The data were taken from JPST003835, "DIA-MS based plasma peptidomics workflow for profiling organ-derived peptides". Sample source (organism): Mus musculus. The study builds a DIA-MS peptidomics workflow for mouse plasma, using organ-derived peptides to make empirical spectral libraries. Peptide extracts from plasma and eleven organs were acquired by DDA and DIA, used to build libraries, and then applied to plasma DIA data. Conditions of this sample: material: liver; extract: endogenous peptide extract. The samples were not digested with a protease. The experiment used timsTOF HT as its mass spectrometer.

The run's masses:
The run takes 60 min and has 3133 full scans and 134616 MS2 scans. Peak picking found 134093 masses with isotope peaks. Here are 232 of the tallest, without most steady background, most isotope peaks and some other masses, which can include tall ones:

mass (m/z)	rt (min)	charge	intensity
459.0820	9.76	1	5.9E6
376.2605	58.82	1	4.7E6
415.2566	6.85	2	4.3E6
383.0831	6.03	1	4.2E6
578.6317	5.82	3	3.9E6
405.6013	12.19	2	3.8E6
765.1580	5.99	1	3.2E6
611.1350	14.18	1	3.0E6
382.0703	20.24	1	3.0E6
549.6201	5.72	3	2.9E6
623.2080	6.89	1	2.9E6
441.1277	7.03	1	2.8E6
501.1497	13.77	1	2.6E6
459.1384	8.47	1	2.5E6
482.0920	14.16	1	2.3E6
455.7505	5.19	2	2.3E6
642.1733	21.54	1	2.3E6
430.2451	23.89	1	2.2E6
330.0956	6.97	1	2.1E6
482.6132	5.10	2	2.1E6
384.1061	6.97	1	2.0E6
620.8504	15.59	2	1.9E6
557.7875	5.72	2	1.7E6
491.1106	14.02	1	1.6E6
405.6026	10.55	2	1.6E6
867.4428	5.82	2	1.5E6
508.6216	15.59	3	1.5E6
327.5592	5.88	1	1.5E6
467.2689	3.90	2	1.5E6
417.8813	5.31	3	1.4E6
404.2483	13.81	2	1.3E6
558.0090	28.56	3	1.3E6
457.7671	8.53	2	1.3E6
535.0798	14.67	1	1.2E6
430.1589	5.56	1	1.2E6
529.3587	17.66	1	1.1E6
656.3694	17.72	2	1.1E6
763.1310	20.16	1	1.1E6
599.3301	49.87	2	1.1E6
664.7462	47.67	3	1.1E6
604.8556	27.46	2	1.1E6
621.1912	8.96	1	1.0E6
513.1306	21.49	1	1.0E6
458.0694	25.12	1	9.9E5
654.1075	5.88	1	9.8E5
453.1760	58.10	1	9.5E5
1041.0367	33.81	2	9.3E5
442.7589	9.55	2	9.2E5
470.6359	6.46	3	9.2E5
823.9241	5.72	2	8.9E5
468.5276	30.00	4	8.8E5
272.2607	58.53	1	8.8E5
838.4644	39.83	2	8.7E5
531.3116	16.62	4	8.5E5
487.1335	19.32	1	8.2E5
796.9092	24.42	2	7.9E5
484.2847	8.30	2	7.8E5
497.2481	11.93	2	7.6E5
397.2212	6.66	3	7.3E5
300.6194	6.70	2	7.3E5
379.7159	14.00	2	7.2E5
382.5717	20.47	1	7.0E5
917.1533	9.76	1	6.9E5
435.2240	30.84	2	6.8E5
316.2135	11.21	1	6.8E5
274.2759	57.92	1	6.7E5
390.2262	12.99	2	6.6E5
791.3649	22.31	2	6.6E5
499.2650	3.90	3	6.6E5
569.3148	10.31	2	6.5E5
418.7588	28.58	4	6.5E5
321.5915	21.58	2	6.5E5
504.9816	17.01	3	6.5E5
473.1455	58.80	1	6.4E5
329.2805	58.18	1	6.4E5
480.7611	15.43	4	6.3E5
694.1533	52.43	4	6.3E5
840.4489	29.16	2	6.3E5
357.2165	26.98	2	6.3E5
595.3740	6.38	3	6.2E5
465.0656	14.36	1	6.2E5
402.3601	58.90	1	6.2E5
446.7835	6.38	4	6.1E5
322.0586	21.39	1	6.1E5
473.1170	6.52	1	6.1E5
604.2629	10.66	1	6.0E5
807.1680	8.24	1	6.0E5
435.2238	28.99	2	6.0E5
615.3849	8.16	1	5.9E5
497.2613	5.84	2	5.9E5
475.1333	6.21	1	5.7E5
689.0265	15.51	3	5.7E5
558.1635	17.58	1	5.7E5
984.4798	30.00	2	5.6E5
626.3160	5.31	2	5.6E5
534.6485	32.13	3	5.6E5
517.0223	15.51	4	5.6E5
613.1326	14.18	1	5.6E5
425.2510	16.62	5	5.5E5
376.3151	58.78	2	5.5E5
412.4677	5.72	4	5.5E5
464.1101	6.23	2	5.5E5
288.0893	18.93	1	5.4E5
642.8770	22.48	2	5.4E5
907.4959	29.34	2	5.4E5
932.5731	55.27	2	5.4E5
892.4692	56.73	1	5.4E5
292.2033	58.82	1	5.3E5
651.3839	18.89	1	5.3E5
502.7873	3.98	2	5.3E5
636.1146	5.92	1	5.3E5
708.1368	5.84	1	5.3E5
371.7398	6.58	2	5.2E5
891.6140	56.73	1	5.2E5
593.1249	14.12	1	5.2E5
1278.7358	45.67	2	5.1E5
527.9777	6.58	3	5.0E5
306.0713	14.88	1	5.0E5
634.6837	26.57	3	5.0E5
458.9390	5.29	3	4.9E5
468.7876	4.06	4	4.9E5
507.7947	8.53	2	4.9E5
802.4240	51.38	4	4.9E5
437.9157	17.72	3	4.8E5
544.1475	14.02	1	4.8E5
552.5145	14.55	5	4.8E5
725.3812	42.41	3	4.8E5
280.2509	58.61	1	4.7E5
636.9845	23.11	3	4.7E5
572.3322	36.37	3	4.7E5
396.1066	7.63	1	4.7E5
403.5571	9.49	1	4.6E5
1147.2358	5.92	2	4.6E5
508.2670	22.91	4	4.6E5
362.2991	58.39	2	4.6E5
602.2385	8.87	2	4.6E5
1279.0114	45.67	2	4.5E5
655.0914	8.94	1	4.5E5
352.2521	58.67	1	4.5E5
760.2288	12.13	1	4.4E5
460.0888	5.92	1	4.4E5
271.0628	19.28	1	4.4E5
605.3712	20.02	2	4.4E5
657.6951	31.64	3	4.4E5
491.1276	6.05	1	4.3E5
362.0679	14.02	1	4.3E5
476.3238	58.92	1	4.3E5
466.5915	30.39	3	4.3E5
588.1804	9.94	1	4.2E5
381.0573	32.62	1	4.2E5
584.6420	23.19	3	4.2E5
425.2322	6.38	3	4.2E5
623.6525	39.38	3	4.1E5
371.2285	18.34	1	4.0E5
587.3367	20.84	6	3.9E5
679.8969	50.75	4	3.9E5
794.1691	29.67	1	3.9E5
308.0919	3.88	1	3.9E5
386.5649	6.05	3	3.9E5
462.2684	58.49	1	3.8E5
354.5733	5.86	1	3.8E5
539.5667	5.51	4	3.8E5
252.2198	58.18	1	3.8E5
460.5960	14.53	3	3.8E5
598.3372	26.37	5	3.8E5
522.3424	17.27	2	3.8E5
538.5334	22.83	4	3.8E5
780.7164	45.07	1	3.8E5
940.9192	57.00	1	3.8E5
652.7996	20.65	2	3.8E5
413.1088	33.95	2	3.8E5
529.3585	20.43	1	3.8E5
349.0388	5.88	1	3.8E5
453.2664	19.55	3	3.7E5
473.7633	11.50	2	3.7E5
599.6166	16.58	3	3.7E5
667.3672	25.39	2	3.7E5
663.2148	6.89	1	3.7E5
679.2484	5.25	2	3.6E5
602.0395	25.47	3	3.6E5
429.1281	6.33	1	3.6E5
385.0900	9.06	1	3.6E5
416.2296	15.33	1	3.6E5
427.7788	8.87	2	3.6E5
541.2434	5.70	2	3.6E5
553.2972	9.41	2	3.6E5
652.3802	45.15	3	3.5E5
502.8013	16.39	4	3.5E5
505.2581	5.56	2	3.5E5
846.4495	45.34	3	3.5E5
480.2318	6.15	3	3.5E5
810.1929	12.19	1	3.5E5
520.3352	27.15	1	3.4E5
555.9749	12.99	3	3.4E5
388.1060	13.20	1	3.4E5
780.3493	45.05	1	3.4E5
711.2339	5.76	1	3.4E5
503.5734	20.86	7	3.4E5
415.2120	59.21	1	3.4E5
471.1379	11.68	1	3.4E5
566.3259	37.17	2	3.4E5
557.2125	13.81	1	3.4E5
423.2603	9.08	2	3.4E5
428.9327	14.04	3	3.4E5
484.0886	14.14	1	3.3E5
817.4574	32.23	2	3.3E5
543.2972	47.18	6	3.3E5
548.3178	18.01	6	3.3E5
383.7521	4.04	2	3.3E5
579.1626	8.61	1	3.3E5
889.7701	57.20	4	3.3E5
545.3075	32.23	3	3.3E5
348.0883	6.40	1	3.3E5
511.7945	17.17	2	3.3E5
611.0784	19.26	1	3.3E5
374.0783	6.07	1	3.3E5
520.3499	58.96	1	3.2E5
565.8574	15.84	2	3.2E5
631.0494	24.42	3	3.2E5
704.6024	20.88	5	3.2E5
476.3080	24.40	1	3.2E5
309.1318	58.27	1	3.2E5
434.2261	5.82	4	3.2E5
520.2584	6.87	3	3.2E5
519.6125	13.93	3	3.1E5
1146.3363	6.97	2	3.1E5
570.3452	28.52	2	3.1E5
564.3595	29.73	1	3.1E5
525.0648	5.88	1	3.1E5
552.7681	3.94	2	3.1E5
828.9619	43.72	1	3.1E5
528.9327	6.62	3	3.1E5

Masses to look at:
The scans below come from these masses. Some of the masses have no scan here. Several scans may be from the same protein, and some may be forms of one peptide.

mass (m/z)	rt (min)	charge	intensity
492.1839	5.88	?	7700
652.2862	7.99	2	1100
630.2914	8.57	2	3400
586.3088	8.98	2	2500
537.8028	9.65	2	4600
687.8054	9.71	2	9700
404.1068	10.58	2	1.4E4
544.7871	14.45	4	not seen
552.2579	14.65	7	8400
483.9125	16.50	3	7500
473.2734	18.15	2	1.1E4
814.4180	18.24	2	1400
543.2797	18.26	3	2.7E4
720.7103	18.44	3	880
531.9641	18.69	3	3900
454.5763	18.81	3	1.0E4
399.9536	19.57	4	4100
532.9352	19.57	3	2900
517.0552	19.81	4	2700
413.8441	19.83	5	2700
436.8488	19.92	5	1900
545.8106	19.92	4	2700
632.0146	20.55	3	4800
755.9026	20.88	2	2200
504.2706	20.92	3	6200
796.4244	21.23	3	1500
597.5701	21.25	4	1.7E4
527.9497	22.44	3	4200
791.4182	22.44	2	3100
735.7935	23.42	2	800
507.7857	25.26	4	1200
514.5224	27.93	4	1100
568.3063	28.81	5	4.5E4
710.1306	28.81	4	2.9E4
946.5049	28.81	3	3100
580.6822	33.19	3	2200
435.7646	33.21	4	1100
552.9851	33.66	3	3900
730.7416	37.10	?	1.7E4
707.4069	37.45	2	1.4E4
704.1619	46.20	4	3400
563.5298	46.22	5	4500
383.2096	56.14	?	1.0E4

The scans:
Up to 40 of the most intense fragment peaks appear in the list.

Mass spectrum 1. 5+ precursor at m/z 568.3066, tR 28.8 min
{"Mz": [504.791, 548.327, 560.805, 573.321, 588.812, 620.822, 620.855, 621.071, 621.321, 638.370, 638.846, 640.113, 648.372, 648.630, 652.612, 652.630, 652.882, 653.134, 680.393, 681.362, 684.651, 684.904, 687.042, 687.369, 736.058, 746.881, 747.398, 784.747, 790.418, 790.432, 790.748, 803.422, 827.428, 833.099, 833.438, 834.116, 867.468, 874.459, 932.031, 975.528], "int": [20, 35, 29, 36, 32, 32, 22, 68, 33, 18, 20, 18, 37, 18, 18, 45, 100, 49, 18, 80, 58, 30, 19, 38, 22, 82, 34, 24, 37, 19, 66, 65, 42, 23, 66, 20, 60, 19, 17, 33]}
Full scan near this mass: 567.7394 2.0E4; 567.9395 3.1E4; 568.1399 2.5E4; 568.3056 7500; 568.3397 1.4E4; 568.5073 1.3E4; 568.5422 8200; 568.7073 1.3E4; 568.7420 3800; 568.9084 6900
Best candidate: LNLQEYQSKKLMSEHGVRVQRFF
Assignment confidence: 90%
Source protein: Succinate--CoA ligase [GDP-forming] subunit beta, mitochondrial (Suclg2, Q9Z2I8)
Interpreted peaks: 504.791 is y8++, 573.321 is y9++, 681.362 is y11++, 746.881 is y12++, 747.398 is y18+++, 790.418 is b20+++, 790.748 is b20+++ 13C, 803.422 is y13++, 833.099 is y20+++, 833.438 is y20+++ 13C, 867.468 is y14++

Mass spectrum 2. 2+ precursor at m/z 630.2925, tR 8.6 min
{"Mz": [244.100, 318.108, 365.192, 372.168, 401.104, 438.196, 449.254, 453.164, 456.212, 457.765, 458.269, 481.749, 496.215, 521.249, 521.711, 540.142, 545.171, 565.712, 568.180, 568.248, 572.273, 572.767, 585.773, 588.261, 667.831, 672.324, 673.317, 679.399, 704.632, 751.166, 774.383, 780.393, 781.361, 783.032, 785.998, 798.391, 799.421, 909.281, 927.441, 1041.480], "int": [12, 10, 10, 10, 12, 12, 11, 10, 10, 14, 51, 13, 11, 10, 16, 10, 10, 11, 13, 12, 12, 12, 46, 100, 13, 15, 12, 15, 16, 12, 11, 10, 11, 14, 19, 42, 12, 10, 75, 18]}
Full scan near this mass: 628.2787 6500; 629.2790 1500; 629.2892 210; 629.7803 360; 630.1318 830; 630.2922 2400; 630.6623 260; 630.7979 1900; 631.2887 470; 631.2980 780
Best candidate: KSENEPIENEA
Assignment confidence: 99%
Source protein: Succinate--CoA ligase [GDP-forming] subunit beta, mitochondrial (Suclg2, Q9Z2I8)
Interpreted peaks: 521.249 is b9++, 585.773 is b10++, 588.261 is b5, 672.324 is y6, 780.393 is b7-H2O, 781.361 is b7-NH3, 798.391 is b7, 927.441 is b8, 1041.480 is b9

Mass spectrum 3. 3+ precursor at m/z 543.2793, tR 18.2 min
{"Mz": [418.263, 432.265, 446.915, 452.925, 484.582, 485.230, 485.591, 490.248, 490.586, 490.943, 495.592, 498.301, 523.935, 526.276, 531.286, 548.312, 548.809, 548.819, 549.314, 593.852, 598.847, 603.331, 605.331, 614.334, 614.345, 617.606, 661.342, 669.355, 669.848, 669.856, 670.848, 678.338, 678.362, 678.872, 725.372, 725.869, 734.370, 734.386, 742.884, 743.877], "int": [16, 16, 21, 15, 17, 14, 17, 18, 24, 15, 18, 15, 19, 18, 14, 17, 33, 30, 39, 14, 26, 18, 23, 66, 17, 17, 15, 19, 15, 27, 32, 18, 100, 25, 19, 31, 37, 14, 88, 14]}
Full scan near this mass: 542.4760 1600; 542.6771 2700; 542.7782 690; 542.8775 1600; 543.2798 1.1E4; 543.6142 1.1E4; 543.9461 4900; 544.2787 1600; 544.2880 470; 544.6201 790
Best candidate: (+42.01)-TEQMTLRGTLKGHN
Assignment confidence: 90%
Source protein: Small ribosomal subunit protein RACK1 (Rack1, P68040)
Interpreted peaks: 495.592 is y13+++, 548.819 is y10++, 605.331 is y11-H2O++, 614.334 is y11++, 669.848 is y12-NH3++, 670.848 is b12-H2O++, 678.362 is y12++, 734.370 is y13-NH3++, 742.884 is y13++

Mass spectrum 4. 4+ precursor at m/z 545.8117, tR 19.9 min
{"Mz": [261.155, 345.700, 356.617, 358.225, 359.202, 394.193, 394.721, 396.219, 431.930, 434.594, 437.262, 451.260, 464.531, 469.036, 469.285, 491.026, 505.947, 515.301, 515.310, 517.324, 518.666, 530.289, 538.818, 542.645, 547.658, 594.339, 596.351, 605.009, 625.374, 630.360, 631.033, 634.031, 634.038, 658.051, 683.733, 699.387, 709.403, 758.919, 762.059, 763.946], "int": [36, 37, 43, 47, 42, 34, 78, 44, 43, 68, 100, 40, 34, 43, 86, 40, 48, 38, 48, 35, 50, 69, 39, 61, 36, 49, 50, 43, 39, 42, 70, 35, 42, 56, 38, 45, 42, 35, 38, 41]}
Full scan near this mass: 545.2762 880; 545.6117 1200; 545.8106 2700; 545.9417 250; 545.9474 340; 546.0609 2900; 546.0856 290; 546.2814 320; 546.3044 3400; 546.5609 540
Best candidate: SRAKHHAISAKLNKPFLFD
Assignment confidence: 90%
Source protein: Calnexin (Canx, P35564)
Interpreted peaks: 359.202 is b6++, 394.193 is y3, 394.721 is b7++, 451.260 is b8++, 530.289 is b10++, 594.339 is b11++, 596.351 is b16+++, 634.038 is b17+++, 699.387 is b6-H2O

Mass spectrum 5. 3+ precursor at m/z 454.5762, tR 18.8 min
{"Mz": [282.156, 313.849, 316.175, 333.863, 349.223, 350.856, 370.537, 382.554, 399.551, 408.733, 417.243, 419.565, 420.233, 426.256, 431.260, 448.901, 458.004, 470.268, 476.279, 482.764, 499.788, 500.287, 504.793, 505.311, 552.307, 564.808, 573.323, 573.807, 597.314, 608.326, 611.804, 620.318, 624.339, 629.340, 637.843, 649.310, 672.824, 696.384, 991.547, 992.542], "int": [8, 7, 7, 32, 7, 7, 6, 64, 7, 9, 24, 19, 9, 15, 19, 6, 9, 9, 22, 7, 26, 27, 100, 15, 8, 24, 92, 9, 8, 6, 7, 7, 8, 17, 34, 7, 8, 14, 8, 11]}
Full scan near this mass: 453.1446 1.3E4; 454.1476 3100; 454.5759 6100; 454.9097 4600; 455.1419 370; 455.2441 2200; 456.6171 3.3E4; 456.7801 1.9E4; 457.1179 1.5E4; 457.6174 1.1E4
Best candidate: SEHGVRVQRFF
Assignment confidence: 99%
Source protein: Succinate--CoA ligase [GDP-forming] subunit beta, mitochondrial (Suclg2, Q9Z2I8)
Interpreted peaks: 448.901 is precursor-NH3+++, 476.279 is y7++, 504.793 is y8++, 564.808 is y9-NH3++, 573.323 is y9++, 597.314 is y4, 629.340 is y10-NH3++, 637.843 is y10++, 649.310 is b6-NH3, 696.384 is y5, 991.547 is y8-NH3

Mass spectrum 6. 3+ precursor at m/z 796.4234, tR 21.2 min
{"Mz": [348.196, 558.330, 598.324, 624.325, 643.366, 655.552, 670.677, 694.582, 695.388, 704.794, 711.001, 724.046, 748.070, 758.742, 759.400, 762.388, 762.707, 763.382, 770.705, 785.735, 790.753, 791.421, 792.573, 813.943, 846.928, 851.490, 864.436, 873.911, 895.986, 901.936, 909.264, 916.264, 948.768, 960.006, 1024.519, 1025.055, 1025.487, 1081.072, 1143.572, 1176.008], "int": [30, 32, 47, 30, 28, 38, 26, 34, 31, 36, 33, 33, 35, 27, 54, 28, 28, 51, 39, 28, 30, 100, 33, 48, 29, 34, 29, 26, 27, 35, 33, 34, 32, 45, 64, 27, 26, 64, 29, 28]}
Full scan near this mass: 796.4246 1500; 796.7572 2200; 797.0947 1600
Best candidate: LNLQEYQSKKLMSEHGVRVQ
Assignment confidence: 90%
Source protein: Succinate--CoA ligase [GDP-forming] subunit beta, mitochondrial (Suclg2, Q9Z2I8)
Interpreted peaks: 348.196 is y6++, 558.330 is y5, 598.324 is b5, 695.388 is y6, 790.753 is precursor-NH3+++, 813.943 is y14++, 846.928 is b14++, 960.006 is y16++, 1024.519 is y9-H2O, 1025.487 is y9-NH3

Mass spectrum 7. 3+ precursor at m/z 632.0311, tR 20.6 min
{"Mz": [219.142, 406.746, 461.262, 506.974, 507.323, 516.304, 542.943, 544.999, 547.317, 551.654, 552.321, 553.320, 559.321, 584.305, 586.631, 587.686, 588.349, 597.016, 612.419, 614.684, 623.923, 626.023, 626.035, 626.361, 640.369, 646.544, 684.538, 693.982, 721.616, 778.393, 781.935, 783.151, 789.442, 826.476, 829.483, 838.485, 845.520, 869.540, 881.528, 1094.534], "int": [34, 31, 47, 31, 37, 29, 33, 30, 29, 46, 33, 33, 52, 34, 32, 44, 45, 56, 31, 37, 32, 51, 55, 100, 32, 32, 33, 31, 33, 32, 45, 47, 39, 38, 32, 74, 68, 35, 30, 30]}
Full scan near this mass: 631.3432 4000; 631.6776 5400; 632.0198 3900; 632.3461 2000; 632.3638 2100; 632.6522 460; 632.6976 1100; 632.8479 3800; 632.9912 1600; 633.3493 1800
Best candidate: ELGPKPEVAQQTRKILS
Assignment confidence: 90%
Source protein: Coatomer subunit alpha (Copa, Q8CIE6)
Interpreted peaks: 461.262 is b9++, 626.023 is precursor-H2O+++, 626.361 is precursor-NH3+++, 781.935 is b14++, 789.442 is y14-NH3++, 826.476 is y15++, 829.483 is b15-H2O++, 838.485 is b15++, 845.520 is y7

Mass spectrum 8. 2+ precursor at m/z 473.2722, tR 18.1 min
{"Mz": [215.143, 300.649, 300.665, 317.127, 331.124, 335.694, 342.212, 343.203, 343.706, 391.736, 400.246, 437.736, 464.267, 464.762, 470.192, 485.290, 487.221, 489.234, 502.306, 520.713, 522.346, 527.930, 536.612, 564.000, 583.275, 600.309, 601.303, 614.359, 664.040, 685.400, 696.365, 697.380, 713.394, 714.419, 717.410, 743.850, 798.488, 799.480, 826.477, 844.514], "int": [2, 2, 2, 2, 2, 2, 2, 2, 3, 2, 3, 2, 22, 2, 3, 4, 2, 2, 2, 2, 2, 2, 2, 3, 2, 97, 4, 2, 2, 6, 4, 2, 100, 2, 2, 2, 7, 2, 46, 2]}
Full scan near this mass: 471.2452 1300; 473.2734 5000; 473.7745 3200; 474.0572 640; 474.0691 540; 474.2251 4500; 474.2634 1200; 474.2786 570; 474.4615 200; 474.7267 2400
Best candidate: LRSQDLLT
Assignment confidence: 90%
Source protein: Cytochrome P450 2F2 (Cyp2f2, P33267)
Interpreted peaks: 215.143 is y2-H2O, 331.124 is int. SQD, 464.267 is precursor-H2O++, 464.762 is precursor-NH3++, 485.290 is b4, 583.275 is b5-NH3, 600.309 is b5, 685.400 is a6, 696.365 is b6-NH3, 713.394 is b6, 798.488 is a7, 826.477 is b7

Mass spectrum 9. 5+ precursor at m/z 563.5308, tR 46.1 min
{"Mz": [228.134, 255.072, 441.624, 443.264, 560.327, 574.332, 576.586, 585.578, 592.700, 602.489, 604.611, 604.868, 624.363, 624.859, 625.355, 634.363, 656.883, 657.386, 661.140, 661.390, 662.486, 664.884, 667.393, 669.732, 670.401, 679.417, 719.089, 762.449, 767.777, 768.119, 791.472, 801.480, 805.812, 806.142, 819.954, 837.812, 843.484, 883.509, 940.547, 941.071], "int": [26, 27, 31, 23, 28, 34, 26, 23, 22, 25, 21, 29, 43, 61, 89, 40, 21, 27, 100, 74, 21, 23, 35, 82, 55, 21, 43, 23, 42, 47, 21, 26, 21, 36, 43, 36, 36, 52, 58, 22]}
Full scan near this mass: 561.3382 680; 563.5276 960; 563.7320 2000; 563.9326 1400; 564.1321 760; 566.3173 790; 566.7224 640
Best candidate: TALNLFFKLKNFKTAATFARRLLE
Assignment confidence: 90%
Source protein: Coatomer subunit alpha (Copa, Q8CIE6)
Interpreted peaks: 574.332 is y10++, 624.859 is y11++, 625.355 is y11++ 13C, 669.732 is y17+++, 762.449 is y13++, 767.777 is y19+++, 843.484 is y21+++, 883.509 is y15++

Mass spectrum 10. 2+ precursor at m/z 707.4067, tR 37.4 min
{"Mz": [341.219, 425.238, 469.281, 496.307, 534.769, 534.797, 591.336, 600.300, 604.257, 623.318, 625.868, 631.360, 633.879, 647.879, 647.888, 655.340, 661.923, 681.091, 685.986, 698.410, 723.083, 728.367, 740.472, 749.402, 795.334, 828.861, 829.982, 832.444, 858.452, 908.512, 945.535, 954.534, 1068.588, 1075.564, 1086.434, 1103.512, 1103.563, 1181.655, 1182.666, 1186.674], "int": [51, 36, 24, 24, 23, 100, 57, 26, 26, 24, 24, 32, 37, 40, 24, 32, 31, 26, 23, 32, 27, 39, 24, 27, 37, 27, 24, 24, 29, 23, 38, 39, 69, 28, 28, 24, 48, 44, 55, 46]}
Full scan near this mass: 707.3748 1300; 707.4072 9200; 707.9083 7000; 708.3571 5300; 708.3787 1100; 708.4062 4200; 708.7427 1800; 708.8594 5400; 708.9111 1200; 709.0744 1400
Best candidate: NLLQLRSQDLLT
Assignment confidence: 99%
Source protein: Cytochrome P450 2F2 (Cyp2f2, P33267)
Interpreted peaks: 341.219 is b3, 469.281 is b4, 534.797 is b9++, 591.336 is b10++, 647.879 is b11++, 698.410 is precursor-H2O++, 832.444 is y7, 945.535 is y8, 1068.588 is b9, 1181.655 is b10, 1182.666 is b10 13C, 1186.674 is y10

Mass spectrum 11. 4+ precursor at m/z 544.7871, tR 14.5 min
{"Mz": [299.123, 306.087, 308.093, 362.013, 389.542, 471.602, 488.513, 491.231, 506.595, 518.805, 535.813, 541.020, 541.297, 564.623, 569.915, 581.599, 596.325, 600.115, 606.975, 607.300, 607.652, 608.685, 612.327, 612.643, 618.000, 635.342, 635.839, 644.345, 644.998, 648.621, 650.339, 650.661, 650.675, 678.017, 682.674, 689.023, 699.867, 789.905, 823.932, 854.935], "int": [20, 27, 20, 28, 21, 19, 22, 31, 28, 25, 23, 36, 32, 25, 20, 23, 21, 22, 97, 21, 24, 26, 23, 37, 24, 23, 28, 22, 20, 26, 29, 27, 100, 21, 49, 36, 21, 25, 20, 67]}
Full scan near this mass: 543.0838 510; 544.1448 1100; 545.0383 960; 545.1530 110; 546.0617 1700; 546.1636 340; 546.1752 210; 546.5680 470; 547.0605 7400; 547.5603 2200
Best candidate: LNLQEYQSKKLM(+15.99)SEHGVR
Assignment confidence: 90%
Source protein: Succinate--CoA ligase [GDP-forming] subunit beta, mitochondrial (Suclg2, Q9Z2I8)
Interpreted peaks: 612.643 is y15+++, 635.342 is y11-H2O++, 635.839 is y11-NH3++, 644.345 is y11++, 650.339 is y16+++, 699.867 is y12-NH3++, 789.905 is y13++, 854.935 is b14++

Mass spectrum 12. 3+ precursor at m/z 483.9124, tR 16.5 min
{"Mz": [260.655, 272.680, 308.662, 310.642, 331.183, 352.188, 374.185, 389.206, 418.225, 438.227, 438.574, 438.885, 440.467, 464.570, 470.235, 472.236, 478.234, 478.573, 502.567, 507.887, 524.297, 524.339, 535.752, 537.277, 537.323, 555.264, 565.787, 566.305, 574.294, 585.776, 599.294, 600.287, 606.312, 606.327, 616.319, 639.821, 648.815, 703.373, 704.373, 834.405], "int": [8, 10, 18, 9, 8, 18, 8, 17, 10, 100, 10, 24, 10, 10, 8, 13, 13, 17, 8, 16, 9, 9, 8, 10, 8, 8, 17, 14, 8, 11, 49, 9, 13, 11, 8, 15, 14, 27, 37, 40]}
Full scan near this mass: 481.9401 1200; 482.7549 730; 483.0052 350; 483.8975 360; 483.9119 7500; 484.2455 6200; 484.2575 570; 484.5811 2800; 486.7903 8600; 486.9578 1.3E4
Best candidate: SRRTDMPFRFH
Assignment confidence: 90%
Source protein: Alpha-N-acetylgalactosaminidase (Naga, Q9QWR8)
Interpreted peaks: 308.662 is b5++, 352.188 is y5++, 374.185 is b6++, 478.234 is precursor-NH3+++, 565.787 is b9-NH3++, 574.294 is b9++, 599.294 is b5-NH3, 606.312 is y4, 616.319 is b5, 703.373 is y5, 834.405 is y6

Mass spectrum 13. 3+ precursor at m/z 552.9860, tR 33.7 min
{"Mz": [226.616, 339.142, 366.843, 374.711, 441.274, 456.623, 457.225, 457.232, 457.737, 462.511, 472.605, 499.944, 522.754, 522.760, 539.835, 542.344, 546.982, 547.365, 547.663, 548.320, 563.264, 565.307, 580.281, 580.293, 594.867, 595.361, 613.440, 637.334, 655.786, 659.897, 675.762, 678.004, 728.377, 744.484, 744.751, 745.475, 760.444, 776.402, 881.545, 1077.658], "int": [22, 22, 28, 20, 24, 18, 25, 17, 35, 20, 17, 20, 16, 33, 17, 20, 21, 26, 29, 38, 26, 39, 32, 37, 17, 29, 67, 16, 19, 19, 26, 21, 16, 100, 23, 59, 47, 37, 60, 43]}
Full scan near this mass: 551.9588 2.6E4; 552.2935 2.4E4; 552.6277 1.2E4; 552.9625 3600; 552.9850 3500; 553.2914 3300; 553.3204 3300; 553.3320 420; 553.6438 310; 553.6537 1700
Best candidate: HSNLQPVHMILVLR
Assignment confidence: 99%
Source protein: Coatomer subunit alpha (Copa, Q8CIE6)
Interpreted peaks: 226.616 is b4++, 339.142 is b3, 441.274 is y7++, 457.232 is b8++, 522.754 is b9++, 546.982 is precursor-H2O+++, 563.264 is b5-NH3, 580.281 is b5, 613.440 is y5, 659.897 is y11++, 744.484 is y6, 760.444 is y13++, 776.402 is b7, 881.545 is y7, 1077.658 is y9

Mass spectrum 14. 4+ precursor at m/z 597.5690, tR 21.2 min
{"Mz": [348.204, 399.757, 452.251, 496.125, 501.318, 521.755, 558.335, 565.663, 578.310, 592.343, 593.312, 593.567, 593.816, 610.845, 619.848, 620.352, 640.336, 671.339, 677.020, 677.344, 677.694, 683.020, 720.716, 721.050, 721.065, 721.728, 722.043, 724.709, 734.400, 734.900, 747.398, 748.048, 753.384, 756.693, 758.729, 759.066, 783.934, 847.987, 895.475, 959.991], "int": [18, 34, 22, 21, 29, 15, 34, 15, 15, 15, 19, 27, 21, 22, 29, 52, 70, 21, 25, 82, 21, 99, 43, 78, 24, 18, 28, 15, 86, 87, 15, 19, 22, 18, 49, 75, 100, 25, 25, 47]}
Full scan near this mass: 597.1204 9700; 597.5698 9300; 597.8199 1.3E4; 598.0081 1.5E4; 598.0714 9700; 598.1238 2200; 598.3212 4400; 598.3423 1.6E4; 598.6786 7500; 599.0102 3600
The same neutral mass as scan 6, at another charge and at about the same time. The peaks in common include that scan's y5, y6++ and y16++.
Best candidate: LNLQEYQSKKLMSEHGVRVQ
Assignment confidence: 99%
Source protein: Succinate--CoA ligase [GDP-forming] subunit beta, mitochondrial (Suclg2, Q9Z2I8)
Interpreted peaks: 348.204 is y6++, 452.251 is b4-NH3, 501.318 is y4, 521.755 is y9++, 558.335 is y5, 578.310 is y10++, 593.312 is precursor-NH3++++, 593.567 is precursor-NH3++++ 13C, 593.816 is precursor-NH3++++ 13C2, 640.336 is y16+++, 683.020 is y17+++, 720.716 is y18+++, 721.050 is y18+++ 13C, 758.729 is y19+++, 759.066 is y19+++ 13C, 895.475 is y15++, 959.991 is y16++

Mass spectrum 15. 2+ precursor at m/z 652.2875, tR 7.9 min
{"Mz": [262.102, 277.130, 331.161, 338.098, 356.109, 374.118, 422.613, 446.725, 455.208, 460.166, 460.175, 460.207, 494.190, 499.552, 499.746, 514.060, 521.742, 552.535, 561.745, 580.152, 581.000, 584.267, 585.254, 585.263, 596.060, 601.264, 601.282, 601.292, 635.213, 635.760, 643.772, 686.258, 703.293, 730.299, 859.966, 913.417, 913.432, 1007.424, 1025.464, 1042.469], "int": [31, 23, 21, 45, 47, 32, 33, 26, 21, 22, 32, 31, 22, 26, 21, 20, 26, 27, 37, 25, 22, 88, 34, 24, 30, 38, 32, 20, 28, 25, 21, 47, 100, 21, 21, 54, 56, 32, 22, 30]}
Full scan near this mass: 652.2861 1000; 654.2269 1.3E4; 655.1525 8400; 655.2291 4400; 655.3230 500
Best candidate: DKSENEPIENE
Assignment confidence: 99%
Source protein: Succinate--CoA ligase [GDP-forming] subunit beta, mitochondrial (Suclg2, Q9Z2I8)
Interpreted peaks: 262.102 is y2, 331.161 is b3, 374.118 is y3-NH3, 460.166 is int. SENE, 460.207 is b4, 521.742 is b9++, 584.267 is y5-NH3, 601.282 is y5, 643.772 is precursor-NH3++, 686.258 is b6-NH3, 703.293 is b6, 913.432 is b8, 1042.469 is b9

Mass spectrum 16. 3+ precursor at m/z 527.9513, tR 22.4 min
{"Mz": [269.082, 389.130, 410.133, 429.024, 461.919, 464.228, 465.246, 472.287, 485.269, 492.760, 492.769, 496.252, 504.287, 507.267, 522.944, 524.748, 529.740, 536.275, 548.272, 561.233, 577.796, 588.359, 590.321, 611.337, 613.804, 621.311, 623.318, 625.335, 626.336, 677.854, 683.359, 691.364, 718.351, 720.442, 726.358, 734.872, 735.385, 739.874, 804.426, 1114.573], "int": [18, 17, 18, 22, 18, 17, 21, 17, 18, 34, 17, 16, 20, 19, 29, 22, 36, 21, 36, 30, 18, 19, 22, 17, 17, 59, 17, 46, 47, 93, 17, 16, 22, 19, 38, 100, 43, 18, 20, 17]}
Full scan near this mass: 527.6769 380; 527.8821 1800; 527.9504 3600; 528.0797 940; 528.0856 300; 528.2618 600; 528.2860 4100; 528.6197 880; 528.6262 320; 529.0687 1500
Best candidate: LNLQEYQSKKLMS
Assignment confidence: 90%
Source protein: Succinate--CoA ligase [GDP-forming] subunit beta, mitochondrial (Suclg2, Q9Z2I8)
Interpreted peaks: 472.287 is int. QSKK, 492.760 is y8++, 548.272 is y9-H2O++, 588.359 is y5-H2O, 621.311 is y10++, 677.854 is y11++, 726.358 is y12-NH3++, 734.872 is y12++, 804.426 is y7-NH3

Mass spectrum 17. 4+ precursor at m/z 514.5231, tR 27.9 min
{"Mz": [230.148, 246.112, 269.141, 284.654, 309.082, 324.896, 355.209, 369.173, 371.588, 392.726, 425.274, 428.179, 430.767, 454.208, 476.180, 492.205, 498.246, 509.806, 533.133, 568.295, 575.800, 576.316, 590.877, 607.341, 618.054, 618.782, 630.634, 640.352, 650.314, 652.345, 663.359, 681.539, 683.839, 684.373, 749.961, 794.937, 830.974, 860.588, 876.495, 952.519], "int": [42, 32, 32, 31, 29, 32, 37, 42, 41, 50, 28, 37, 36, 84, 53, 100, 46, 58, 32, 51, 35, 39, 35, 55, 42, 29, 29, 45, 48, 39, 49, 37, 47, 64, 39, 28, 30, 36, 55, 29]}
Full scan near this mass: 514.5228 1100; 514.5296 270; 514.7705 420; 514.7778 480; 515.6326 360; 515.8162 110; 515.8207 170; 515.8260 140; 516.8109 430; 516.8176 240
Best candidate: TTHNLLFGGTETVGTTLRH
Assignment confidence: 60%
Source protein: Cytochrome P450 2F2 (Cyp2f2, P33267), if the peptide is right
Interpreted peaks: 454.208 is b4, 684.373 is y6

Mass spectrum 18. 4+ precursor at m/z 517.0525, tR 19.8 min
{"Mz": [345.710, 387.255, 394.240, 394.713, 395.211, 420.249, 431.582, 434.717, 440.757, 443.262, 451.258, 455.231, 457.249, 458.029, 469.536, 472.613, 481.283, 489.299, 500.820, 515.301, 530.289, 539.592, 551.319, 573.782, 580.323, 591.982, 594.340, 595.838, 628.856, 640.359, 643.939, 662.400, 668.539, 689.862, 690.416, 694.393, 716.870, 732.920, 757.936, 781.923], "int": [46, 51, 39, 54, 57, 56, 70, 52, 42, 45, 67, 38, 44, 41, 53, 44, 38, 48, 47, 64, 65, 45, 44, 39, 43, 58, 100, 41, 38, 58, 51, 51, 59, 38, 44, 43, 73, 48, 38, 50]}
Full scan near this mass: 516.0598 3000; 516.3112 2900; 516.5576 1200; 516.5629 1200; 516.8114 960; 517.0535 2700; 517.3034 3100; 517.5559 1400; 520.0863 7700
Against scan 4, the neutral mass is about 115.04 Da lighter. Shared peaks include that scan's b7++, b8++, b10++ and b11++.
Best candidate: SRAKHHAISAKLNKPFLF
Assignment confidence: 90%
Source protein: Calnexin (Canx, P35564)
Interpreted peaks: 394.713 is b7++, 443.262 is b4, 451.258 is b8++, 530.289 is b10++, 580.323 is b5, 594.340 is b11++

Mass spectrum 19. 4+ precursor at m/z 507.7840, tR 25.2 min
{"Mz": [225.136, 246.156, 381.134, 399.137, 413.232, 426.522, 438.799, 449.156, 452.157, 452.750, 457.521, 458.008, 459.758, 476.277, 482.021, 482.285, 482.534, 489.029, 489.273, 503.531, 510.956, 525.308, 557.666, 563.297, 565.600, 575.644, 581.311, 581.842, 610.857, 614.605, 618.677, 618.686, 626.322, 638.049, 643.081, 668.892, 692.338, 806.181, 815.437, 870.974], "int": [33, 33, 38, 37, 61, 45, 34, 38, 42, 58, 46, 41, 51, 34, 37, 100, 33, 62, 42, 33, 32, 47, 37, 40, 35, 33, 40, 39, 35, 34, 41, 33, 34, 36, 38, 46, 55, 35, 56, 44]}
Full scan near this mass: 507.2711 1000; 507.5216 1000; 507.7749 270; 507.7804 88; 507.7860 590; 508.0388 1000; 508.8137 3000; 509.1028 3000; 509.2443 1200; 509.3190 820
Best candidate: RKYDEVLHMVRNAKLVG
Assignment confidence: 90%
Source protein: Coatomer subunit alpha (Copa, Q8CIE6)
Interpreted peaks: 452.750 is b7++, 489.273 is y13+++, 503.531 is precursor-NH3++++, 563.297 is b4, 610.857 is y11-NH3++, 618.677 is b15+++, 668.892 is y12++, 692.338 is b5, 870.974 is b14++

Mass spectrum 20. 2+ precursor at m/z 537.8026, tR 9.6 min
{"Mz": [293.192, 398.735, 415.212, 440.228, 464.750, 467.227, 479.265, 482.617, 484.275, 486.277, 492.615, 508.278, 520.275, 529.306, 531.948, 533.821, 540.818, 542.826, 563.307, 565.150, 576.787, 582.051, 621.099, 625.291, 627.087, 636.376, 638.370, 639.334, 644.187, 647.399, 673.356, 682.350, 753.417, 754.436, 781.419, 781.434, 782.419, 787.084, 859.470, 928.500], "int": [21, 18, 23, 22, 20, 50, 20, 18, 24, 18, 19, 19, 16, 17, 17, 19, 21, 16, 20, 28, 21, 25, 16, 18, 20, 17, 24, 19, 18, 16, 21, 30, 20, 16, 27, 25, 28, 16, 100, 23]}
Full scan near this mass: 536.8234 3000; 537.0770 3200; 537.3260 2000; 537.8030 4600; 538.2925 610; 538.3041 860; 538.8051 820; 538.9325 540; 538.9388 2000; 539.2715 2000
Best candidate: SKSHIEVFK
Assignment confidence: 98%
Source protein: Alpha-N-acetylgalactosaminidase (Naga, Q9QWR8)
Interpreted peaks: 440.228 is b4, 464.750 is b8++, 467.227 is int. SHIE, 479.265 is int. HIEV, 682.350 is b6, 754.436 is y6-H2O, 781.419 is b7, 859.470 is y7, 928.500 is b8

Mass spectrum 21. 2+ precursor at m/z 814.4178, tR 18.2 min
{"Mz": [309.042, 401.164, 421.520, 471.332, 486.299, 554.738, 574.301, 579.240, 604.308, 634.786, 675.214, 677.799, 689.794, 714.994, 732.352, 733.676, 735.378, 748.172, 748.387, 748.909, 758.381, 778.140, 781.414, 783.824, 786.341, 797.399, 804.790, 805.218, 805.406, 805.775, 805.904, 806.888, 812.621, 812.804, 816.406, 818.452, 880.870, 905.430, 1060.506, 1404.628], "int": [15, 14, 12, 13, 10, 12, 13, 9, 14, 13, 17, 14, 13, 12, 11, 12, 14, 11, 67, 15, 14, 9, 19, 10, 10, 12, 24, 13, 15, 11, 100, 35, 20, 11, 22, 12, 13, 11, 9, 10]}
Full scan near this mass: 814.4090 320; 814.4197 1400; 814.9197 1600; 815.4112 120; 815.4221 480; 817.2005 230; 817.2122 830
Best candidate: (+42.01)-TEQMTLRGTLKGHN
Assignment confidence: 60%
Source protein: Small ribosomal subunit protein RACK1 (Rack1, P68040), if the peptide is right
Interpreted peaks: 401.164 is b3, 748.387 is b13++, 805.406 is precursor-H2O++, 805.904 is precursor-NH3++, 1060.506 is b9

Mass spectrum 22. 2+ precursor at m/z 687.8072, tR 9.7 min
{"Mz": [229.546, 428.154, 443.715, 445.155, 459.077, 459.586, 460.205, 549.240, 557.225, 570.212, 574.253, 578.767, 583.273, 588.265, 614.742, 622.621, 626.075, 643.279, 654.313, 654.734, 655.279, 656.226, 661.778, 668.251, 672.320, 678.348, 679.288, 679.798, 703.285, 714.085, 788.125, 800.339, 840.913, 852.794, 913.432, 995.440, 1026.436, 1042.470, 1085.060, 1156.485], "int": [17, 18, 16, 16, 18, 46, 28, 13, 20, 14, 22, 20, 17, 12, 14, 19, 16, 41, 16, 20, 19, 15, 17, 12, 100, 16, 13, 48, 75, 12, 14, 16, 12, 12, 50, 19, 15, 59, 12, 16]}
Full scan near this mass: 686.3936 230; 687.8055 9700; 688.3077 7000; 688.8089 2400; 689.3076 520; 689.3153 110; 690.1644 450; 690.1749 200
Relative to scan 15, the neutral mass is about 71.04 Da heavier. Shared peaks include that scan's b4, b6, b8 and b9. Moved by the same mass: that scan's y5 to 672.320 (y6 here).
Best candidate: DKSENEPIENEA
Assignment confidence: 99%
Source protein: Succinate--CoA ligase [GDP-forming] subunit beta, mitochondrial (Suclg2, Q9Z2I8)
Interpreted peaks: 445.155 is y4-NH3, 460.205 is b4, 557.225 is b5-NH3, 574.253 is b5, 578.767 is b10++, 583.273 is int. PIENE, 643.279 is b11++, 654.313 is y6-H2O, 672.320 is y6, 679.288 is precursor-NH3++, 703.285 is b6, 800.339 is b7, 913.432 is b8, 1026.436 is y9-H2O, 1042.470 is b9

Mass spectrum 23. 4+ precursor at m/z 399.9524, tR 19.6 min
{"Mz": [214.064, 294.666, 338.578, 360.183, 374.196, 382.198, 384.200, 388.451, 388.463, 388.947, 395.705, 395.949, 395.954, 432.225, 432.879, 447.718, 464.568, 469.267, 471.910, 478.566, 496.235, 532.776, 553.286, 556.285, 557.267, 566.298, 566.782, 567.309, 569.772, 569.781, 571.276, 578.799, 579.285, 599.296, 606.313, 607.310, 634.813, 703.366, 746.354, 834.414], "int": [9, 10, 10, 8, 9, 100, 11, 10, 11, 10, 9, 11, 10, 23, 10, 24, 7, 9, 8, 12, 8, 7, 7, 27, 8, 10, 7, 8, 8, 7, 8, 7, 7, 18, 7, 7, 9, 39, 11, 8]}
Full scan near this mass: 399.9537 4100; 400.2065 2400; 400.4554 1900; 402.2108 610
Relative to scan 12, this peptide measures about 147.07 Da heavier. The peaks in common include that scan's y4, y5 and y6. Moved by the same mass, divided by the ion's charge: scan 12's b5++ to 382.198 (b6++ here), b6++ to 447.718 (b7++ here).
Best candidate: FSRRTDMPFRFH
Assignment confidence: 90%
Source protein: Alpha-N-acetylgalactosaminidase (Naga, Q9QWR8)
Interpreted peaks: 382.198 is b6++, 432.225 is b10+++, 447.718 is b7++, 496.235 is b8++, 569.781 is b9++, 606.313 is y4, 703.366 is y5, 746.354 is b6-NH3, 834.414 is y6

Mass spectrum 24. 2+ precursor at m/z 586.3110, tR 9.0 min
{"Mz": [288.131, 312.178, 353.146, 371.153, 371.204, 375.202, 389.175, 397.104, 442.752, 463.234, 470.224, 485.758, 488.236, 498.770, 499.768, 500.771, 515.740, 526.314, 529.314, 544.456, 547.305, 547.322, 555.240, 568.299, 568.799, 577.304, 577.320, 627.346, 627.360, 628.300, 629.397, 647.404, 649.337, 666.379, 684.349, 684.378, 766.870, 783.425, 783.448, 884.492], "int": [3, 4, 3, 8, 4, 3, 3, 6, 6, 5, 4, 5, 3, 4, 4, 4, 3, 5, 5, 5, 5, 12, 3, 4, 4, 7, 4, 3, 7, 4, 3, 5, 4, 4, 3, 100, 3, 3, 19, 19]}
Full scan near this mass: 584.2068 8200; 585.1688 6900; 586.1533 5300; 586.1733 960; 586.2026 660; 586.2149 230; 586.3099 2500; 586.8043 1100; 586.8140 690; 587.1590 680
Best candidate: GTETVGTTLRH
Assignment confidence: 99%
Source protein: Cytochrome P450 2F2 (Cyp2f2, P33267)
Interpreted peaks: 312.178 is y2, 371.153 is b4-H2O, 442.752 is y8++, 470.224 is b5-H2O, 488.236 is b5, 499.768 is b10-H2O++, 526.314 is y4, 577.304 is precursor-H2O++, 627.360 is y5, 628.300 is b7-H2O, 684.378 is y6, 783.448 is y7, 884.492 is y8

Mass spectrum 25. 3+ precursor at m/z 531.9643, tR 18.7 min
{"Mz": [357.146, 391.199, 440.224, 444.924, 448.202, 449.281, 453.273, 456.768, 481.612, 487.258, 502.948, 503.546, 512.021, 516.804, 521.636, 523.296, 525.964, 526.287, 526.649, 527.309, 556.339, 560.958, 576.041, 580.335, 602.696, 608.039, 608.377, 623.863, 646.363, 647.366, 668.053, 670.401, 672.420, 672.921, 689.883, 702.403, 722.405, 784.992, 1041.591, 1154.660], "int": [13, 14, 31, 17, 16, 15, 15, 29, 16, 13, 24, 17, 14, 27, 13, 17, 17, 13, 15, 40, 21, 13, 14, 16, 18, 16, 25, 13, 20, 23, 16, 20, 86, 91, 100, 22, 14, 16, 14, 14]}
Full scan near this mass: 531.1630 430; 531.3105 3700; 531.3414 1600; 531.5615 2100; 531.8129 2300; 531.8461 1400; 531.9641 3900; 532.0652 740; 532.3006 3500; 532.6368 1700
Best candidate: SKSHIEVFKRYLS
Assignment confidence: 90%
Source protein: Alpha-N-acetylgalactosaminidase (Naga, Q9QWR8)
Interpreted peaks: 440.224 is b4, 456.768 is y7++, 525.964 is precursor-H2O+++, 526.287 is precursor-NH3+++, 646.363 is y10++, 689.883 is y11++, 1041.591 is y8, 1154.660 is y9

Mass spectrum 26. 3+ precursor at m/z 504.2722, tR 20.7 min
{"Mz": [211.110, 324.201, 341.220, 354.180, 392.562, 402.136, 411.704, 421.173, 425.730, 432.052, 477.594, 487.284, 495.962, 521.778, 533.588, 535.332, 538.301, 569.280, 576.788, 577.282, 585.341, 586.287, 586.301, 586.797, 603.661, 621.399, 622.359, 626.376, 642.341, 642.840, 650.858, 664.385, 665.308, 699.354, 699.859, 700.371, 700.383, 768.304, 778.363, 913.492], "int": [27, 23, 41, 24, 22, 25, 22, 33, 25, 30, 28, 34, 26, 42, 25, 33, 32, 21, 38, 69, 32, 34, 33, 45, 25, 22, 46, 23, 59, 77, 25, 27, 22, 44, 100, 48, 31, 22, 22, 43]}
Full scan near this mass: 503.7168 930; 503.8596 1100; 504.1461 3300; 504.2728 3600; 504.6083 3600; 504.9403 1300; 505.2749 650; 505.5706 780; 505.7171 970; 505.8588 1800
Best candidate: LNLQEYQSKKLM(+15.99)
Assignment confidence: 99%
Source protein: Succinate--CoA ligase [GDP-forming] subunit beta, mitochondrial (Suclg2, Q9Z2I8)
Interpreted peaks: 211.110 is b2-NH3, 341.220 is b3, 421.173 is int. QEY, 521.778 is y8++, 535.332 is y4, 576.788 is y9-H2O++, 577.282 is y9-NH3++, 622.359 is y5, 642.341 is y10++, 642.840 is y10++ 13C, 664.385 is b11-H2O++, 699.354 is y11++, 913.492 is y7

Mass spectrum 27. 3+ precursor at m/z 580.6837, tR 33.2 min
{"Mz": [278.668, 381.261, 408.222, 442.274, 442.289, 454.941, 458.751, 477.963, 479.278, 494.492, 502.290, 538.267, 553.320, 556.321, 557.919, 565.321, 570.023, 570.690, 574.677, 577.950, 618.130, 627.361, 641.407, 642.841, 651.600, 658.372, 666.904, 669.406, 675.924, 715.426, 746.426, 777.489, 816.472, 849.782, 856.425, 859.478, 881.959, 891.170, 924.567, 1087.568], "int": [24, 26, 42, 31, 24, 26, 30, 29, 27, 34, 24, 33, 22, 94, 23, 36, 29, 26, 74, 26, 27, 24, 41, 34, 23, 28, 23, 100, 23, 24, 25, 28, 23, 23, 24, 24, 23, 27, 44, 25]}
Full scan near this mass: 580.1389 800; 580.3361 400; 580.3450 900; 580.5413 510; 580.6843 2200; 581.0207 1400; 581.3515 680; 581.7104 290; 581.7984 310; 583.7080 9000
Best candidate: RTALNLFFKLKNFK
Assignment confidence: 90%
Source protein: Coatomer subunit alpha (Copa, Q8CIE6)
Interpreted peaks: 278.668 is b5++, 408.222 is y3, 442.274 is b4, 556.321 is b5, 574.677 is precursor-H2O+++, 641.407 is a6, 666.904 is b11++, 669.406 is b6, 715.426 is b12-NH3++, 777.489 is y6, 816.472 is b7, 924.567 is y7

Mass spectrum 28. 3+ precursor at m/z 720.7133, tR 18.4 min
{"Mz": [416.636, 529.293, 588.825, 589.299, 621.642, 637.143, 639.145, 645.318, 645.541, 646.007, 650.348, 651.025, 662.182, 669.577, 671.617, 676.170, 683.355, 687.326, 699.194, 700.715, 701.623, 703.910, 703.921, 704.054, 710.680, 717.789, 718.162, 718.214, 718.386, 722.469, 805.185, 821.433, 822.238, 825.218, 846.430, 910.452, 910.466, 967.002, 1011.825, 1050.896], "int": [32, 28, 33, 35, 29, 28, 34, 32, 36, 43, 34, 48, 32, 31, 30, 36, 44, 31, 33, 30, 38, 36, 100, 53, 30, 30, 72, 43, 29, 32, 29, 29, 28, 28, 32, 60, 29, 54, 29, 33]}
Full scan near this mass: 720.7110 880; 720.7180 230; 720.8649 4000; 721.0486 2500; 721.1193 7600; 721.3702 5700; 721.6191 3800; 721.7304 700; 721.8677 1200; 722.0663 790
Best candidate: LNLQEYQSKKLMSEHGVR
Assignment confidence: 60%
Source protein: Succinate--CoA ligase [GDP-forming] subunit beta, mitochondrial (Suclg2, Q9Z2I8), if the peptide is right
Interpreted peaks: 846.430 is y14++, 910.452 is y8-H2O, 910.466 is y15++, 967.002 is y16++

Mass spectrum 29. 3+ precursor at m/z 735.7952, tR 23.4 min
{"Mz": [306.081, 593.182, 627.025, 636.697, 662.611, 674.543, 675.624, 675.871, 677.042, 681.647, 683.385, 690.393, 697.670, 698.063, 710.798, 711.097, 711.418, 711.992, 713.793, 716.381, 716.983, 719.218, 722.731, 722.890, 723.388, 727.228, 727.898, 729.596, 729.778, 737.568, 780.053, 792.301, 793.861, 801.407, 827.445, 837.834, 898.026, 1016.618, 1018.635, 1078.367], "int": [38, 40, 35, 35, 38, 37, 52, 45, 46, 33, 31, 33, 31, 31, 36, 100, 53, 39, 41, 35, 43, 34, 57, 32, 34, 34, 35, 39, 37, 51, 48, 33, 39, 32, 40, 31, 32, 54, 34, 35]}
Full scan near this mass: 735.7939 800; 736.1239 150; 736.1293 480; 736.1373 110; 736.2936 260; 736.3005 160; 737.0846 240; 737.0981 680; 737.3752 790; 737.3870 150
Best candidate: unassigned

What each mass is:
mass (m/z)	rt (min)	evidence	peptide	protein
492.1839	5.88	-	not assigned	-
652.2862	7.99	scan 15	DKSENEPIENE	Suclg2
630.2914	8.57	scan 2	KSENEPIENEA	Suclg2
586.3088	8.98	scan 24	GTETVGTTLRH	Cyp2f2
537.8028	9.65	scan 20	SKSHIEVFK	Naga
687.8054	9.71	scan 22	DKSENEPIENEA	Suclg2
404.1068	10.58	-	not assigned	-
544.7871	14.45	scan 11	LNLQEYQSKKLM(+15.99)SEHGVR	Suclg2
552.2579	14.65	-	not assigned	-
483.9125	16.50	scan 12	SRRTDMPFRFH	Naga
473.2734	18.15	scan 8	LRSQDLLT	Cyp2f2
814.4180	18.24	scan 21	(+42.01)-TEQMTLRGTLKGHN (uncertain)	Rack1, if the peptide is right
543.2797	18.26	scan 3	(+42.01)-TEQMTLRGTLKGHN	Rack1
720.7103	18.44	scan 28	LNLQEYQSKKLMSEHGVR (uncertain)	Suclg2, if the peptide is right
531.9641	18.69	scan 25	SKSHIEVFKRYLS	Naga
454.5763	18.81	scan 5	SEHGVRVQRFF	Suclg2
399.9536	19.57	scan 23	FSRRTDMPFRFH	Naga
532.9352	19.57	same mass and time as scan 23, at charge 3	FSRRTDMPFRFH	Naga
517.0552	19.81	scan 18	SRAKHHAISAKLNKPFLF	Canx
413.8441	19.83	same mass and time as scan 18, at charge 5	SRAKHHAISAKLNKPFLF	Canx
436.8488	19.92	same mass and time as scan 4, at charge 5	SRAKHHAISAKLNKPFLFD	Canx
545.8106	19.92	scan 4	SRAKHHAISAKLNKPFLFD	Canx
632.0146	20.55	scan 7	ELGPKPEVAQQTRKILS	Copa
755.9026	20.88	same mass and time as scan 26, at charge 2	LNLQEYQSKKLM(+15.99)	Suclg2
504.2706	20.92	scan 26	LNLQEYQSKKLM(+15.99)	Suclg2
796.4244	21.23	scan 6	LNLQEYQSKKLMSEHGVRVQ	Suclg2
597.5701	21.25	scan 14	LNLQEYQSKKLMSEHGVRVQ	Suclg2
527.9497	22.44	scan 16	LNLQEYQSKKLMS	Suclg2
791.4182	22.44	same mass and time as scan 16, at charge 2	LNLQEYQSKKLMS	Suclg2
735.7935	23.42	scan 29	not assigned	-
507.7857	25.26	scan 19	RKYDEVLHMVRNAKLVG	Copa
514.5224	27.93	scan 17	TTHNLLFGGTETVGTTLRH (uncertain)	Cyp2f2, if the peptide is right
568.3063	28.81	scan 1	LNLQEYQSKKLMSEHGVRVQRFF	Suclg2
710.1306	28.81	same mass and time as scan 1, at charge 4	LNLQEYQSKKLMSEHGVRVQRFF	Suclg2
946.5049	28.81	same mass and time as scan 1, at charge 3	LNLQEYQSKKLMSEHGVRVQRFF	Suclg2
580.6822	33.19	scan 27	RTALNLFFKLKNFK	Copa
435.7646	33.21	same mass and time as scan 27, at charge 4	RTALNLFFKLKNFK	Copa
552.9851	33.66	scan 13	HSNLQPVHMILVLR	Copa
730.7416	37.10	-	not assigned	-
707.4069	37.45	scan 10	NLLQLRSQDLLT	Cyp2f2
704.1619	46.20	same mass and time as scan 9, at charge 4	TALNLFFKLKNFKTAATFARRLLE	Copa
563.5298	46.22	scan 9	TALNLFFKLKNFKTAATFARRLLE	Copa
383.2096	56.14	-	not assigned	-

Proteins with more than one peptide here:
- Scans 1, 2, 5, 6, 11, 14, 15, 16, 22 and 26: 9 peptides of Succinate--CoA ligase [GDP-forming] subunit beta, mitochondrial (Suclg2, Q9Z2I8). These scans cover residues 39-61 and 279-290 of its 433 residues. Scan 28 may belong here too.
- Scans 4 and 18: 2 peptides of Calnexin (Canx, P35564). These scans cover residues 125-143 of its 591 residues.
- Scans 7, 9, 13, 19 and 27: 5 peptides of Coatomer subunit alpha (Copa, Q8CIE6). These scans cover residues 606-622 and 1093-1146 of its 1224 residues.
- Scans 8, 10 and 24: 3 peptides of Cytochrome P450 2F2 (Cyp2f2, P33267). These scans cover residues 42-53 and 299-309 of its 491 residues. Scan 17 may belong here too.
- Scans 12, 20, 23 and 25: 4 peptides of Alpha-N-acetylgalactosaminidase (Naga, Q9QWR8). These scans cover residues 320-332 and 341-352 of its 415 residues.